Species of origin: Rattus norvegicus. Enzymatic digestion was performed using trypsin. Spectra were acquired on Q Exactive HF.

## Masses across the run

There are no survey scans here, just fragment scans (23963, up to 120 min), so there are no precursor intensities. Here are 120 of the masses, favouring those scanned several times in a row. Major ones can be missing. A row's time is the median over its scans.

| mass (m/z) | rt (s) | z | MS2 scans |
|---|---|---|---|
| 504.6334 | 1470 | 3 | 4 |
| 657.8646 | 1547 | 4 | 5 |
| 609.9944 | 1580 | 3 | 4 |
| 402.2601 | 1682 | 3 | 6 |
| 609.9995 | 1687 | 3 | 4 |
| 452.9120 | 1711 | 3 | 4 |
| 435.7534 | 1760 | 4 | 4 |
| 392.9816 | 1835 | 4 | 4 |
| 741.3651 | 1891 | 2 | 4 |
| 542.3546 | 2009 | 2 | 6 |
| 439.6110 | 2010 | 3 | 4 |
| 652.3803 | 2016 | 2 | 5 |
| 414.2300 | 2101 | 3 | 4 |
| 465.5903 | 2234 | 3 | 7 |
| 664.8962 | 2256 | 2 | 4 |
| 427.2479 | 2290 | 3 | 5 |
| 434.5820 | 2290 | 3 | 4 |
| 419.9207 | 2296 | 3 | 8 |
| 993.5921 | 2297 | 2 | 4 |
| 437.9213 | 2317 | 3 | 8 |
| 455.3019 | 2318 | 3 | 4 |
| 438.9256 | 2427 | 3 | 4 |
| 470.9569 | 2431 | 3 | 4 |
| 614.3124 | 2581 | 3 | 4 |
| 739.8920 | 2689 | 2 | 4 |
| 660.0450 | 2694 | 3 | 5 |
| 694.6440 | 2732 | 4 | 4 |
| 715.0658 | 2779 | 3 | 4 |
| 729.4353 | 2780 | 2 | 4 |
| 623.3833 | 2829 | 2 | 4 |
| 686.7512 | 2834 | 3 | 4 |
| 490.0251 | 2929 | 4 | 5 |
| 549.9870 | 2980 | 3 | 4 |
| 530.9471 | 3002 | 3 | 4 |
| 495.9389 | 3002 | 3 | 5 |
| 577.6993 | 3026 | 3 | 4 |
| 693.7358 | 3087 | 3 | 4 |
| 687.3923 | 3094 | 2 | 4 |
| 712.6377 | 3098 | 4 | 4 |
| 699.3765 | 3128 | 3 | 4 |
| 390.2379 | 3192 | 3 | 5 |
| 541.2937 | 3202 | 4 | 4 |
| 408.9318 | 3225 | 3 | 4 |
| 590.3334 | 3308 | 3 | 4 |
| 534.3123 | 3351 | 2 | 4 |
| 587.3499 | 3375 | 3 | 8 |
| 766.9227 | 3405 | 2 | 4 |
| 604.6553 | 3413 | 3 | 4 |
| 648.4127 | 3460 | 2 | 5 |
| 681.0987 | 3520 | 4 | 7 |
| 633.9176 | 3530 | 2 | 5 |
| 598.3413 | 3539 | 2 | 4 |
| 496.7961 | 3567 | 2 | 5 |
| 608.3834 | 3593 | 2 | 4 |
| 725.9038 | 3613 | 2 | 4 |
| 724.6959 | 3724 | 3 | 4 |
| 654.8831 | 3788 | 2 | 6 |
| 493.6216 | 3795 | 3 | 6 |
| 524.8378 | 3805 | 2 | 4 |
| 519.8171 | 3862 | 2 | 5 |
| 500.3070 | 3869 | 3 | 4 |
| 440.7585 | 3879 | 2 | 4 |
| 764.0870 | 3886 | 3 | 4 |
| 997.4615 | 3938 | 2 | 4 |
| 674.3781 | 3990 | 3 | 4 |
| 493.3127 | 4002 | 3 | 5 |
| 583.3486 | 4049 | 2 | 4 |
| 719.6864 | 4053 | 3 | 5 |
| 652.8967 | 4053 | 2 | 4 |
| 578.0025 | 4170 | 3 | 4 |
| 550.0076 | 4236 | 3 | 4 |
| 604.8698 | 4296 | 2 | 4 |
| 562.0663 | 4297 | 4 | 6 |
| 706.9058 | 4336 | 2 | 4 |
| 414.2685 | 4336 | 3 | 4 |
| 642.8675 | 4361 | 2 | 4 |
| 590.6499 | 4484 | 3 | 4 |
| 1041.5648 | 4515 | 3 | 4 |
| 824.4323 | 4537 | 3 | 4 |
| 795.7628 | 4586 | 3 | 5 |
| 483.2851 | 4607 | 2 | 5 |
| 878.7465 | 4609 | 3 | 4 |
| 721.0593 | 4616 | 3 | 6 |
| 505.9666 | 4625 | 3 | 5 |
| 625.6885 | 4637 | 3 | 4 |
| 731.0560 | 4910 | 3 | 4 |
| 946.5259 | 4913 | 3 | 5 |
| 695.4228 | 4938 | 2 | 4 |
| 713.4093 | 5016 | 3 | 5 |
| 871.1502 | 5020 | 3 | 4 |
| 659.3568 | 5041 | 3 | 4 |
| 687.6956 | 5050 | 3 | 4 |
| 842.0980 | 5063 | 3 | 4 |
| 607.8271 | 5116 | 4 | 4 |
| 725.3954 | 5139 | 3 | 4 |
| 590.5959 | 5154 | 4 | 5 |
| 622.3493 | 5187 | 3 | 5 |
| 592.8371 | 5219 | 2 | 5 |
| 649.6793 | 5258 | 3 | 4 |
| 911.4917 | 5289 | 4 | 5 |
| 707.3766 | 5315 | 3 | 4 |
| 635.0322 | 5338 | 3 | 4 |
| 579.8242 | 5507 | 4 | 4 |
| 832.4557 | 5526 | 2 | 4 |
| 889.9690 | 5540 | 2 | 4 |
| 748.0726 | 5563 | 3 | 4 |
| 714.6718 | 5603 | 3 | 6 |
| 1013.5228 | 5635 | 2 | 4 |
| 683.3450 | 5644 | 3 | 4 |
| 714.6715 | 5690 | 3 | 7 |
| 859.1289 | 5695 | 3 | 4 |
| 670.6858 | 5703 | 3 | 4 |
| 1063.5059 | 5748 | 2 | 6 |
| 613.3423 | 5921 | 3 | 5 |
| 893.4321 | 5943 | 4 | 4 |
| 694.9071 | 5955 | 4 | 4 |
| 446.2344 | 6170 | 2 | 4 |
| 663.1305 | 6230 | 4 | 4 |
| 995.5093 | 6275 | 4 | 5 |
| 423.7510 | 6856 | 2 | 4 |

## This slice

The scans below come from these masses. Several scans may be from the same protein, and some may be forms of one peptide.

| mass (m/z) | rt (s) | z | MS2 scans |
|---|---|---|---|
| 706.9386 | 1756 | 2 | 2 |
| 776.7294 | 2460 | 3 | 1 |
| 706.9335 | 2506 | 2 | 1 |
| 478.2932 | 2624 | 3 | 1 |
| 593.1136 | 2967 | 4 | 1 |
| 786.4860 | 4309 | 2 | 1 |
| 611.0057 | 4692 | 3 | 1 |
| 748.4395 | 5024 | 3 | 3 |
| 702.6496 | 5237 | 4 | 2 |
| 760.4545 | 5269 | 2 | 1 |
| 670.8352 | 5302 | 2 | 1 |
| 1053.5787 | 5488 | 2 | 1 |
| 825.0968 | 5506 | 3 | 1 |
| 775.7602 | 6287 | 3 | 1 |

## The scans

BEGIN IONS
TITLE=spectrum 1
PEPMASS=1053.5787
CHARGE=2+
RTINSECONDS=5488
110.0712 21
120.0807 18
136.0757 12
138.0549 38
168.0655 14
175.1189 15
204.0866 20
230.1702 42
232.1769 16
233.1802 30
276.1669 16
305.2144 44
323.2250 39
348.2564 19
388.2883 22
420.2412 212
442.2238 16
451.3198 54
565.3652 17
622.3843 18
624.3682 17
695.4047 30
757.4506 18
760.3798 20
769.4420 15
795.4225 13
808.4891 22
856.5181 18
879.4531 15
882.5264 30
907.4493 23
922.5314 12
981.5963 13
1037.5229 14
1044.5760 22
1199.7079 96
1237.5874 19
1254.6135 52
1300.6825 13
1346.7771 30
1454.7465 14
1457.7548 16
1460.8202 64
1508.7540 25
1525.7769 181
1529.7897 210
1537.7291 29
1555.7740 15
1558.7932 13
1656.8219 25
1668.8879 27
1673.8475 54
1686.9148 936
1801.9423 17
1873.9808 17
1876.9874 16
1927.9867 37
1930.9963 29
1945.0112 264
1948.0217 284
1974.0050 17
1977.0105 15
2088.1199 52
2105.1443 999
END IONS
Hits: no confident match

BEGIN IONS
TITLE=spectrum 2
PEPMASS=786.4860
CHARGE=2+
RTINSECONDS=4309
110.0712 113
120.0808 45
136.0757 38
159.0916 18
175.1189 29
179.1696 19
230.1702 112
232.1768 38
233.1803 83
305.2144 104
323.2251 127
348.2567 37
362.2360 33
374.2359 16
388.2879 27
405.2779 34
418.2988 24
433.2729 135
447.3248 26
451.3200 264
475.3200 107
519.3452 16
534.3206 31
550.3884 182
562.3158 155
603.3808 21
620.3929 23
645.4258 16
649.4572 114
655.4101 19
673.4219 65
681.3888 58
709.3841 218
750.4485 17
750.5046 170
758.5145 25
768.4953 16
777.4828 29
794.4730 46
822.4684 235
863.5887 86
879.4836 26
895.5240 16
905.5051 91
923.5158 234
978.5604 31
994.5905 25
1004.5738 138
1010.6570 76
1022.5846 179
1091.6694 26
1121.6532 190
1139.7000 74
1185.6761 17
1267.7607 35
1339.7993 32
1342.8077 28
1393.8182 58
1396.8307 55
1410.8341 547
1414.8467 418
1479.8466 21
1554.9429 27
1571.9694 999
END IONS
Hits:
  [TMTpro]-QEFLTVVK[TMTpro], high, 99%
From: Bridge-like lipid transfer protein family member 1 (Bltp1, A0A096MJT6)
Interpreted peaks: y1 at 451.3200, y2 at 550.3884, y3 at 649.4572, y4 at 750.5046, y5 at 863.5887, y6 at 1010.6570, y7 at 1139.7000, b1 at 433.2729, b2 at 562.3158, b3 at 709.3841, b4 at 822.4684, b5 at 923.5158, b6 at 1022.5846, b7 at 1121.6532, b5-H2O at 905.5051, b6-H2O at 1004.5738, a1 at 405.2779, a2 at 534.3206, a3 at 681.3888, a4 at 794.4730, a5 at 895.5240, a6 at 994.5905, parent-H2O²⁺ at 777.4828, parent at 1571.9694, imm F at 120.0808, tag ion at 305.2144

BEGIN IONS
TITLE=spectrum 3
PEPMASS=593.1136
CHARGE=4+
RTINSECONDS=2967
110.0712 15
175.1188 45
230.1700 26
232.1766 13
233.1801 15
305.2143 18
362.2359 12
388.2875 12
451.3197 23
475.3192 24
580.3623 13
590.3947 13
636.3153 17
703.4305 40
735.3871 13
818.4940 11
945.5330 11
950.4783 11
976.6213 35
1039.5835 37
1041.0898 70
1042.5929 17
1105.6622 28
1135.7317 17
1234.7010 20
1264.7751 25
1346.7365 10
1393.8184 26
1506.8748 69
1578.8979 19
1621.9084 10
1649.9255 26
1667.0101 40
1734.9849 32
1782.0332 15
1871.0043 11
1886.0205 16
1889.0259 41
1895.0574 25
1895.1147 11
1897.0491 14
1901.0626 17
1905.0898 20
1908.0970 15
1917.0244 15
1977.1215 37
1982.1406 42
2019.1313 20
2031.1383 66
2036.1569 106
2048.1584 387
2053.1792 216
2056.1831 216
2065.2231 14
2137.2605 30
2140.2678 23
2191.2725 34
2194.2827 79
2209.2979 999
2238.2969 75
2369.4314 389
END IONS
Hits:
  [TMTpro]-GILDK[TMTpro]EEANAIK[TMTpro]R, fairly high, 90%
From: Secretogranin-3 (Scg3, F1M7L6)
Interpreted peaks: y1 at 175.1188, y6 at 976.6213, y7 at 1105.6622, y8 at 1234.7010, y9 at 1667.0101, y10 at 1782.0332, y11 at 1895.1147, b1 at 362.2359, b2 at 475.3192, b4 at 703.4305, b5 at 1135.7317, b6 at 1264.7751, b7 at 1393.8184, b9 at 1578.8979, b10 at 1649.9255, y2-NH3 at 590.3947, parent at 2369.4314, tag ion at 305.2143

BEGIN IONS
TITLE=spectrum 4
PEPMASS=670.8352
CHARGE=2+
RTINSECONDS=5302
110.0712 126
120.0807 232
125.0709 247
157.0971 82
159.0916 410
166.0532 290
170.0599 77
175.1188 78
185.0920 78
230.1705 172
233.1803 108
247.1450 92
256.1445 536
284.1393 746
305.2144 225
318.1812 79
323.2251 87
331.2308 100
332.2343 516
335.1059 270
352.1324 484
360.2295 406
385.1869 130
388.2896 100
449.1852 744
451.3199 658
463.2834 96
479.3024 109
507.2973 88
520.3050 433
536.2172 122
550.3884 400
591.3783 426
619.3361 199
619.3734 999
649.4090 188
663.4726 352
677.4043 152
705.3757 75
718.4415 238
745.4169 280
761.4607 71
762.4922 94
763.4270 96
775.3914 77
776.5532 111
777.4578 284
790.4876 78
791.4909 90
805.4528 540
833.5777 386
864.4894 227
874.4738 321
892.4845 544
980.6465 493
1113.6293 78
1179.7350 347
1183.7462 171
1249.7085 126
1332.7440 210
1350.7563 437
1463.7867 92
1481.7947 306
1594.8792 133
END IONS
Hits:
  [TMTpro]-GTGVWSPWM[Oxidation], high, 99%
From: Arylsulfatase B (Arsb, P50430)
Interpreted peaks: y1 at 166.0532, y2 at 352.1324, y3 at 449.1852, y4 at 536.2172, b2 at 463.2834, b3 at 520.3050, b4 at 619.3734, b5 at 805.4528, b6 at 892.4845, y3-CH4SO at 385.1869, b6-H2O at 874.4738, a4 at 591.3783, a5 at 777.4578, a6 at 864.4894, imm W at 159.0916, tag ion at 305.2144

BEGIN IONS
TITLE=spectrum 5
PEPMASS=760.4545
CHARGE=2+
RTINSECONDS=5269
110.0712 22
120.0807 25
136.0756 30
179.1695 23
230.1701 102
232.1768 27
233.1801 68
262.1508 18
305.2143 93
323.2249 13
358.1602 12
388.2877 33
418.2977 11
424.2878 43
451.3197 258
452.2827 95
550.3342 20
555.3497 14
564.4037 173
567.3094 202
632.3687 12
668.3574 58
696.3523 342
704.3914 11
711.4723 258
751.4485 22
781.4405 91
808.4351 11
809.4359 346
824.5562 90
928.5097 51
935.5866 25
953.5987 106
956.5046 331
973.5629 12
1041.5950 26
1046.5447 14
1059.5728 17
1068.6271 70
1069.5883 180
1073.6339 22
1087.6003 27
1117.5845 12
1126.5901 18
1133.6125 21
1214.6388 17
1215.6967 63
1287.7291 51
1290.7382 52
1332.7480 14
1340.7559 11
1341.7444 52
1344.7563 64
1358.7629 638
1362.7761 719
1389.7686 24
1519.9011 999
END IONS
Hits:
  [TMTpro]-FDEIFLK[TMTpro], high, 99%
From: Epidermal growth factor receptor substrate 15-like 1 (Eps15l1, A0A8I6A726)
Interpreted peaks: y1 at 451.3197, y2 at 564.4037, y3 at 711.4723, y4 at 824.5562, y5 at 953.5987, y6 at 1068.6271, b1 at 452.2827, b2 at 567.3094, b3 at 696.3523, b4 at 809.4359, b5 at 956.5046, b6 at 1069.5883, y5-H2O at 935.5866, a1 at 424.2878, a3 at 668.3574, a4 at 781.4405, a5 at 928.5097, a6 at 1041.5950, parent-H2O²⁺ at 751.4485, parent at 1519.9011, DEI internal at 358.1602, imm F at 120.0807, tag ion at 305.2143

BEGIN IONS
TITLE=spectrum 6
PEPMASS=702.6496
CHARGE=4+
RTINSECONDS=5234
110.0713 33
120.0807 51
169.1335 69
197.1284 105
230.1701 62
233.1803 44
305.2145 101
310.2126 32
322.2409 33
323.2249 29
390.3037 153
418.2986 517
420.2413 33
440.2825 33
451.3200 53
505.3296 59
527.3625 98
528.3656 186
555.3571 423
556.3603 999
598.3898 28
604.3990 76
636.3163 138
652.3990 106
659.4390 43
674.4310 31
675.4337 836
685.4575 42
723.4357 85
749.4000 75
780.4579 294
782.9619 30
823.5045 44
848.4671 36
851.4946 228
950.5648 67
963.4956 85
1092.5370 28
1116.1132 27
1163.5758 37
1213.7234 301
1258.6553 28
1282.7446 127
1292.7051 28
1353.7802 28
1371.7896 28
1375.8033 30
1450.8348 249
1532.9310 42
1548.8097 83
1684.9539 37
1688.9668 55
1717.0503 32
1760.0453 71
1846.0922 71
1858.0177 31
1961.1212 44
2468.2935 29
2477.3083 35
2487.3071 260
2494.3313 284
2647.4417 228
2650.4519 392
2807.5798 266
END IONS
Hits:
  [TMTpro]-TVFAGAVPVLPAS[Phospho]PPPK[TMTpro]DSLR, high, 98%
From: Epidermal growth factor receptor substrate 15-like 1 (Eps15l1, A0A8I6A726)
Interpreted peaks: y8 at 1213.7234, y11 at 1548.8097, y14 at 1858.0177, b2 at 505.3296, b3 at 652.3990, b4 at 723.4357, b5 at 780.4579, b6 at 851.4946, b7 at 950.5648, y9-H3PO4 at 1282.7446, y10-H3PO4 at 1353.7802, y11-H3PO4 at 1450.8348, y14-H3PO4 at 1760.0453, a6 at 823.5045, parent at 2807.5798, PVL internal at 310.2126, imm F at 120.0807, tag ion at 305.2145

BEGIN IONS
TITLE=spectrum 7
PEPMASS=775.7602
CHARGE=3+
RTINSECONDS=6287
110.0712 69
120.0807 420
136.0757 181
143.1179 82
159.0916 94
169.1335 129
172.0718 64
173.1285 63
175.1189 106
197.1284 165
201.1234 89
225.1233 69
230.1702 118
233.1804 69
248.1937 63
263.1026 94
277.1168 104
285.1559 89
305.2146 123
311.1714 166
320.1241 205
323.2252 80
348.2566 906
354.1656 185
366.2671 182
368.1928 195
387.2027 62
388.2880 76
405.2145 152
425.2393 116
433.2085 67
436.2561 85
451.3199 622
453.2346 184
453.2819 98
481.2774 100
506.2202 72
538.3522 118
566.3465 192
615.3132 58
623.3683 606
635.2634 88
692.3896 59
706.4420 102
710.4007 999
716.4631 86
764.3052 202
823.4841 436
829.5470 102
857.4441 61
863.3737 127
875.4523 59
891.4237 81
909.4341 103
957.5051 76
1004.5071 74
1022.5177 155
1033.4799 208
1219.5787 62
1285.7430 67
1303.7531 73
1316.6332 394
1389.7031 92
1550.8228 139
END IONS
Hits:
  FDGIFESLLPVNGLLSGDK[TMTpro], high, 99%
From: Epidermal growth factor receptor substrate 15-like 1 (Eps15l1, A0A8I6A726)
Interpreted peaks: y1 at 451.3199, y2 at 566.3465, y3 at 623.3683, y4 at 710.4007, y5 at 823.4841, y10 at 1303.7531, b2 at 263.1026, b3 at 320.1241, b4 at 433.2085, b8 at 909.4341, b9 at 1022.5177, b13 at 1389.7031, y4-H2O at 692.3896, y10-H2O at 1285.7430, b8-H2O at 891.4237, b9-H2O at 1004.5071, a4 at 405.2145, PV-CO internal at 169.1335, NG internal at 172.0718, SL-CO internal at 173.1285, PV internal at 197.1284, SL internal at 201.1234, FE internal at 277.1168, NGL internal at 285.1559, PVN internal at 311.1714, PVNG internal at 368.1928, PVNGL internal at 481.2774, imm F at 120.0807, tag ion at 305.2146

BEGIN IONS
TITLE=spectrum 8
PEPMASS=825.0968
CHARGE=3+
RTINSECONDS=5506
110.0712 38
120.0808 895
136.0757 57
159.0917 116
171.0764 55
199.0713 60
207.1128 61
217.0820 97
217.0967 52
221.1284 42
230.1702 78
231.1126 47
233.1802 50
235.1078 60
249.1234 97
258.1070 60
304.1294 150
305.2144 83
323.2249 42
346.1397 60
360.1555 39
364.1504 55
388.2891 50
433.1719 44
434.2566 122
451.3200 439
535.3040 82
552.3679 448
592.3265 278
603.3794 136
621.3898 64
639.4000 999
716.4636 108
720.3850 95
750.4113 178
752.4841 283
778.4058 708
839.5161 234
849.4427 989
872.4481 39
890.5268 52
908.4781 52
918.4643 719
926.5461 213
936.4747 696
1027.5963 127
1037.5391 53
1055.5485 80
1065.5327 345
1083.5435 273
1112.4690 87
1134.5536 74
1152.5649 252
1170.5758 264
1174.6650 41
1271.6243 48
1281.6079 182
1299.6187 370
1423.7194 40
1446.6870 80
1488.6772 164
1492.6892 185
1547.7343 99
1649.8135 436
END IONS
Hits:
  [TMTpro]-ETGWASFSEFTSSLSTK[TMTpro], high, 99%
From: Protein phosphatase 6, regulatory subunit 3 (Ppp6r3, A0ABK0LZ23)
Interpreted peaks: y1 at 451.3200, y2 at 552.3679, y3 at 639.4000, y4 at 752.4841, y5 at 839.5161, y6 at 926.5461, y7 at 1027.5963, y8 at 1174.6650, b1 at 434.2566, b2 at 535.3040, b3 at 592.3265, b4 at 778.4058, b5 at 849.4427, b6 at 936.4747, b7 at 1083.5435, b8 at 1170.5758, b9 at 1299.6187, b10 at 1446.6870, b11 at 1547.7343, y3-H2O at 621.3898, b6-H2O at 918.4643, b7-H2O at 1065.5327, b8-H2O at 1152.5649, b9-H2O at 1281.6079, a4 at 750.4113, a6 at 908.4781, a7 at 1055.5485, a9 at 1271.6243, SE-H2O internal at 199.0713, SF-CO internal at 207.1128, SE internal at 217.0820, SF-H2O internal at 217.0967, FT-CO internal at 221.1284, FT-H2O internal at 231.1126, SF internal at 235.1078, FT internal at 249.1234, FSE-H2O internal at 346.1397, FSE internal at 364.1504, imm F at 120.0808, imm W at 159.0917, tag ion at 305.2144

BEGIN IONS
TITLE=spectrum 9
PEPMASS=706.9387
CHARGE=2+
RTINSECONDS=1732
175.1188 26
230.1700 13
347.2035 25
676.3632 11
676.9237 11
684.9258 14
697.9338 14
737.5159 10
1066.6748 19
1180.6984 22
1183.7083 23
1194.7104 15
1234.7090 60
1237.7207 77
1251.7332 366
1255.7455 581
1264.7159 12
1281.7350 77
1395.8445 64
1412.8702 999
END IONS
Hits:
  [TMTpro]-K[TMTpro]LSEATR, fairly high, 90%
From: COP9 signalosome complex subunit 1 (Gps1, P97834)
Interpreted peaks: y1 at 175.1188, y3 at 347.2035, y6 at 676.3632, b1 at 737.5159, b4 at 1066.6748, parent-H2O²⁺ at 697.9338, parent at 1412.8702

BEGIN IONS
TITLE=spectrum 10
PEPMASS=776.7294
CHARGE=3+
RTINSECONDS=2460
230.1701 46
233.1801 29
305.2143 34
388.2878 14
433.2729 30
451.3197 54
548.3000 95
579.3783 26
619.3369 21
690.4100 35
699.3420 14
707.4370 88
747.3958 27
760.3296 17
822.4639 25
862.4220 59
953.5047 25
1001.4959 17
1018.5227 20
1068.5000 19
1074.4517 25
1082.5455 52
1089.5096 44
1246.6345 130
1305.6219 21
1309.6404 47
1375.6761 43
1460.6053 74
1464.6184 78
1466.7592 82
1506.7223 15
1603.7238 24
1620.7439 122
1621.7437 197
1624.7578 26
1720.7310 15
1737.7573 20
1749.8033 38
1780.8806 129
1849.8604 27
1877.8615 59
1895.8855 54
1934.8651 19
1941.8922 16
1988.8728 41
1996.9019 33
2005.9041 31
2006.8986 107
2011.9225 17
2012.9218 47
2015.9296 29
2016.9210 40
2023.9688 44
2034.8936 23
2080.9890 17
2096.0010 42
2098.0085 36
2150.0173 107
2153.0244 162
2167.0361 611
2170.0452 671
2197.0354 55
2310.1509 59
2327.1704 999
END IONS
Hits:
  [TMTpro]-QDAQDRLDEMDQQK[TMTpro], high, 99%
From: Epidermal growth factor receptor substrate 15-like 1 (Eps15l1, A0A8I6A726)
Interpreted peaks: y1 at 451.3197, y2 at 579.3783, y3 at 707.4370, y4 at 822.4639, y5 at 953.5047, y6 at 1082.5455, y9 at 1466.7592, y12 at 1780.8806, b1 at 433.2729, b2 at 548.3000, b3 at 619.3369, b4 at 747.3958, b5 at 862.4220, b6 at 1018.5227, b8 at 1246.6345, b9 at 1375.6761, b10 at 1506.7223, b11 at 1621.7437, b12 at 1749.8033, b13 at 1877.8615, y3-NH3 at 690.4100, b6-NH3 at 1001.4959, b11-H2O at 1603.7238, a13 at 1849.8604, tag ion at 305.2143

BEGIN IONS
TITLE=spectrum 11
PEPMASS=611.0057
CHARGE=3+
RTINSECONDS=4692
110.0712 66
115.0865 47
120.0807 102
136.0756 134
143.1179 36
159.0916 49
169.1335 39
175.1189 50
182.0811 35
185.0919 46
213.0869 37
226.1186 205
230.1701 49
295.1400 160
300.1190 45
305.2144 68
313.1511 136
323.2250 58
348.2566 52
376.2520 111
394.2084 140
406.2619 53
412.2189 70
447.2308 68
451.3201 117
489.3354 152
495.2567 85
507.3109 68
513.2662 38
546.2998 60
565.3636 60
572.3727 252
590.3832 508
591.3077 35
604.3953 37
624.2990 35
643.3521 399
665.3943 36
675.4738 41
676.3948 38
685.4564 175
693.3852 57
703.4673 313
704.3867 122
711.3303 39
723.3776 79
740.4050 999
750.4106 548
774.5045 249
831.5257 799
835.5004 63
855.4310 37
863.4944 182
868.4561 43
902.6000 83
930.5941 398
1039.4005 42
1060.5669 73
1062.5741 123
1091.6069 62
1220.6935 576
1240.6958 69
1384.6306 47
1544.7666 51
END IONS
Hits:
  [TMTpro]-TTWGILDPPVGNTR, high, 99%
From: Protein phosphatase 6, regulatory subunit 3 (Ppp6r3, A0ABK0LZ23)
Interpreted peaks: y1 at 175.1189, y4 at 447.2308, y5 at 546.2998, y6 at 643.3521, y7 at 740.4050, y8 at 855.4310, b1 at 406.2619, b2 at 507.3109, b3 at 693.3852, b4 at 750.4106, b5 at 863.4944, b7 at 1091.6069, y7-NH3 at 723.3776, a3 at 665.3943, a5 at 835.5004, imm W at 159.0916, tag ion at 305.2144

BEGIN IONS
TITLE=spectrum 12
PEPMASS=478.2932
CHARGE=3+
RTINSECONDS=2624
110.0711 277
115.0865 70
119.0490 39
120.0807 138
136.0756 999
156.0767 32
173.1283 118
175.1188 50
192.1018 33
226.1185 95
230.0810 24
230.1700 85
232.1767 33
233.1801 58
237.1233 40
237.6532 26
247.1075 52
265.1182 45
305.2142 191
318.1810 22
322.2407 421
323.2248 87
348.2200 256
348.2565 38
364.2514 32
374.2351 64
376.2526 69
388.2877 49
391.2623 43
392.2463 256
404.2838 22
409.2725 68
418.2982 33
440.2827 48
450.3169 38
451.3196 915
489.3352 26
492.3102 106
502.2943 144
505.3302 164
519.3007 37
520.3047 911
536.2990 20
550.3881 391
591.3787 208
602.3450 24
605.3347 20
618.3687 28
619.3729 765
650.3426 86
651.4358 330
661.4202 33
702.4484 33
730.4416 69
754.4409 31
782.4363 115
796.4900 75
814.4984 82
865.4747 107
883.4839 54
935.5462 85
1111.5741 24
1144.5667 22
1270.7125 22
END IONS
Hits:
  [TMTpro]-SQVYTVK[TMTpro], high, 99%
From: Delta(14)-sterol reductase LBR (AABR07021955.1, A0A0G2JU83)
Interpreted peaks: y1 at 451.3196, y2 at 550.3881, y3 at 651.4358, y4 at 814.4984, b1 at 392.2463, b2 at 520.3047, b3 at 619.3729, b4 at 782.4363, b5 at 883.4839, y4-H2O at 796.4900, b2-H2O at 502.2943, b3-NH3 at 602.3450, b5-H2O at 865.4747, a1 at 364.2514, a2 at 492.3102, a3 at 591.3787, a4 at 754.4409, YT-CO internal at 237.1233, YT-H2O internal at 247.1075, YT internal at 265.1182, imm Y at 136.0756, tag ion at 305.2142

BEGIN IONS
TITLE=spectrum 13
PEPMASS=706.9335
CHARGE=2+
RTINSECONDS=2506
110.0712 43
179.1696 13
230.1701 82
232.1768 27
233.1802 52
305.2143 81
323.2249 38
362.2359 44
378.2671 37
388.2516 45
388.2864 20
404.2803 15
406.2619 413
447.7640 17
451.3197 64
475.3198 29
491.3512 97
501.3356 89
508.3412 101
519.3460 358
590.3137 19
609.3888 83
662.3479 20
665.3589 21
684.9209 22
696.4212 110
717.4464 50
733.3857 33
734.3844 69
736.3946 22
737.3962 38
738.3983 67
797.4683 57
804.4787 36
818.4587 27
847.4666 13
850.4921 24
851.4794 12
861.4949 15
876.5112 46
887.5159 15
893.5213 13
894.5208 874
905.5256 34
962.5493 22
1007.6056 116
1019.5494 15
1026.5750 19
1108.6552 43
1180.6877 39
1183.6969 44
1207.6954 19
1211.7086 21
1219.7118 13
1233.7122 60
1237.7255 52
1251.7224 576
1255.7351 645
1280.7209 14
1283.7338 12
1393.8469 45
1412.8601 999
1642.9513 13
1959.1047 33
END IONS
Hits:
  [TMTpro]-TIPTSTGK[TMTpro], high, 99%
From: Delta(14)-sterol reductase LBR (AABR07021955.1, A0A0G2JU83)
Interpreted peaks: y1 at 451.3197, y2 at 508.3412, y3 at 609.3888, y4 at 696.4212, y5 at 797.4683, y6 at 894.5208, y6²⁺ at 447.7640, y7 at 1007.6056, b1 at 406.2619, b2 at 519.3460, b4 at 717.4464, b5 at 804.4787, b6 at 905.5256, b7 at 962.5493, y6-H2O at 876.5112, b2-H2O at 501.3356, b6-H2O at 887.5159, a1 at 378.2671, a2 at 491.3512, parent at 1412.8601, tag ion at 305.2143

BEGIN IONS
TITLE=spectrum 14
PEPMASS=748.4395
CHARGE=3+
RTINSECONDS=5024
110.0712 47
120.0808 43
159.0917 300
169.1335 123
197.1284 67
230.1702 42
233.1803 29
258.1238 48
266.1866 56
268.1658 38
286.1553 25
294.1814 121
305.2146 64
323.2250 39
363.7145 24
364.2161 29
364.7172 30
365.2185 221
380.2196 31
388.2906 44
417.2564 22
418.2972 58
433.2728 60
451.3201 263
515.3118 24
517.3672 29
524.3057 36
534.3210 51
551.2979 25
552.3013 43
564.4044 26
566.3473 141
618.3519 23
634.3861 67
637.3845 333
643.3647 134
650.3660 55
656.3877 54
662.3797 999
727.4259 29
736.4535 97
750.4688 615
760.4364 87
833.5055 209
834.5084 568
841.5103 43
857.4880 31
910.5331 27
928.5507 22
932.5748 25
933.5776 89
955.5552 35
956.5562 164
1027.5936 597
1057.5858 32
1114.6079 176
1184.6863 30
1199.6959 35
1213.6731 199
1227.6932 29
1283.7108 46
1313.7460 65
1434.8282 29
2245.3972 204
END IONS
Hits:
  [TMTpro]-QTQPPVAWVVPVADK[TMTpro], high, 99%
From: Epidermal growth factor receptor substrate 15-like 1 (Eps15l1, A0A8I6A726)
Interpreted peaks: y1 at 451.3201, y2 at 566.3473, y3 at 637.3845, y4 at 736.4535, y5 at 833.5055, y5²⁺ at 417.2564, y6 at 932.5748, b1 at 433.2728, b2 at 534.3210, b3 at 662.3797, b6 at 955.5552, a3 at 634.3861, PVA internal at 268.1658, PPV internal at 294.1814, PPVA internal at 365.2185, PPVAW internal at 551.2979, PPVAWV internal at 650.3660, imm W at 159.0917, tag ion at 305.2146

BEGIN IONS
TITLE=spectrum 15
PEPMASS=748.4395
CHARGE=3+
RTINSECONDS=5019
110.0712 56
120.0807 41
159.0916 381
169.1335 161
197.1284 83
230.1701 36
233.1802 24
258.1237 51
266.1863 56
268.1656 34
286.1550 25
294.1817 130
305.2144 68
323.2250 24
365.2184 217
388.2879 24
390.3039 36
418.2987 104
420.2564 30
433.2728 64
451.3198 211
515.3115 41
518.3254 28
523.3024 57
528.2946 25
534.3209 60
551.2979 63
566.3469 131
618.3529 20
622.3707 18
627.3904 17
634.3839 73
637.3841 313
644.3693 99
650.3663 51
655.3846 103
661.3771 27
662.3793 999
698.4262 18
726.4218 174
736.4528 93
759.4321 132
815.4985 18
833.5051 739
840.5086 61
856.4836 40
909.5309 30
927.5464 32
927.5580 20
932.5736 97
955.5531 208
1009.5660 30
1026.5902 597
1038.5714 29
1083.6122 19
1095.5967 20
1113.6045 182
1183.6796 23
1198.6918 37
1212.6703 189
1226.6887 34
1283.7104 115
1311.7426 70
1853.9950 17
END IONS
The same precursor as scan 14 and at about the same time. The peaks in common include that scan's b3, b6, y1, y2, y3, y4, y5 and y6.
Hits:
  [TMTpro]-QTQPPVAWVVPVADK[TMTpro], high, 99%
From: Epidermal growth factor receptor substrate 15-like 1 (Eps15l1, A0A8I6A726)
Interpreted peaks: y1 at 451.3198, y2 at 566.3469, y3 at 637.3841, y4 at 736.4528, y5 at 833.5051, y6 at 932.5736, b1 at 433.2728, b2 at 534.3209, b3 at 662.3793, b4 at 759.4321, b5 at 856.4836, b6 at 955.5531, b7 at 1026.5902, b8 at 1212.6703, b9 at 1311.7426, y5-H2O at 815.4985, b3-H2O at 644.3693, b7-NH3 at 1009.5660, a3 at 634.3839, a6 at 927.5580, PV-CO internal at 169.1335, PV internal at 197.1284, AW internal at 258.1237, PVA internal at 268.1656, WV internal at 286.1550, PPV internal at 294.1817, PPVA internal at 365.2184, PPVAW internal at 551.2979, PPVAWV internal at 650.3663, imm W at 159.0916, tag ion at 305.2144

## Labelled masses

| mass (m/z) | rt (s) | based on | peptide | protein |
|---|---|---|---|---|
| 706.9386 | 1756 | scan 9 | [TMTpro]-K[TMTpro]LSEATR | Gps1 |
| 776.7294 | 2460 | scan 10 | [TMTpro]-QDAQDRLDEMDQQK[TMTpro] | Eps15l1 |
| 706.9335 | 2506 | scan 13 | [TMTpro]-TIPTSTGK[TMTpro] | Delta(14)-sterol reductase LBR (A0A0G2JU83) |
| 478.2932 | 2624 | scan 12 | [TMTpro]-SQVYTVK[TMTpro] | Delta(14)-sterol reductase LBR (A0A0G2JU83) |
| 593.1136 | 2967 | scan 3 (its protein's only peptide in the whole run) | [TMTpro]-GILDK[TMTpro]EEANAIK[TMTpro]R | Scg3 (rests on one peptide) |
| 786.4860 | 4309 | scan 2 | [TMTpro]-QEFLTVVK[TMTpro] | Bltp1 |
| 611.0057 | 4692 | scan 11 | [TMTpro]-TTWGILDPPVGNTR | Ppp6r3 |
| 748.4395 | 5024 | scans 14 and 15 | [TMTpro]-QTQPPVAWVVPVADK[TMTpro] | Eps15l1 |
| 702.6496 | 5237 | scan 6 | [TMTpro]-TVFAGAVPVLPAS[Phospho]PPPK[TMTpro]DSLR | Eps15l1 |
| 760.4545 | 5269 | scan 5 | [TMTpro]-FDEIFLK[TMTpro] | Eps15l1 |
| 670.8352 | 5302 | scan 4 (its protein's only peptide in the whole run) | [TMTpro]-GTGVWSPWM[Oxidation] | Arsb (rests on one peptide) |
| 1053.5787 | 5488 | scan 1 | not assigned | - |
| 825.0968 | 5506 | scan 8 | [TMTpro]-ETGWASFSEFTSSLSTK[TMTpro] | Ppp6r3 |
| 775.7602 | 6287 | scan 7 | FDGIFESLLPVNGLLSGDK[TMTpro] | Eps15l1 |

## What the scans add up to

- Scans 5, 6, 7, 10, 14 and 15: 5 peptides of Epidermal growth factor receptor substrate 15-like 1 (Eps15l1, A0A8I6A726). These scans cover residues 131-149, 217-237, 262-276, 279-285 and 443-456 of its 925 residues.
- Scans 8 and 11: 2 peptides of Protein phosphatase 6, regulatory subunit 3 (Ppp6r3, A0ABK0LZ23). These scans cover residues 331-344 and 717-733 of its 879 residues.
- Scans 12 and 13: 2 peptides of Delta(14)-sterol reductase LBR (AABR07021955.1, A0A0G2JU83). These scans cover residues 34-40 and 505-512 of its 595 residues.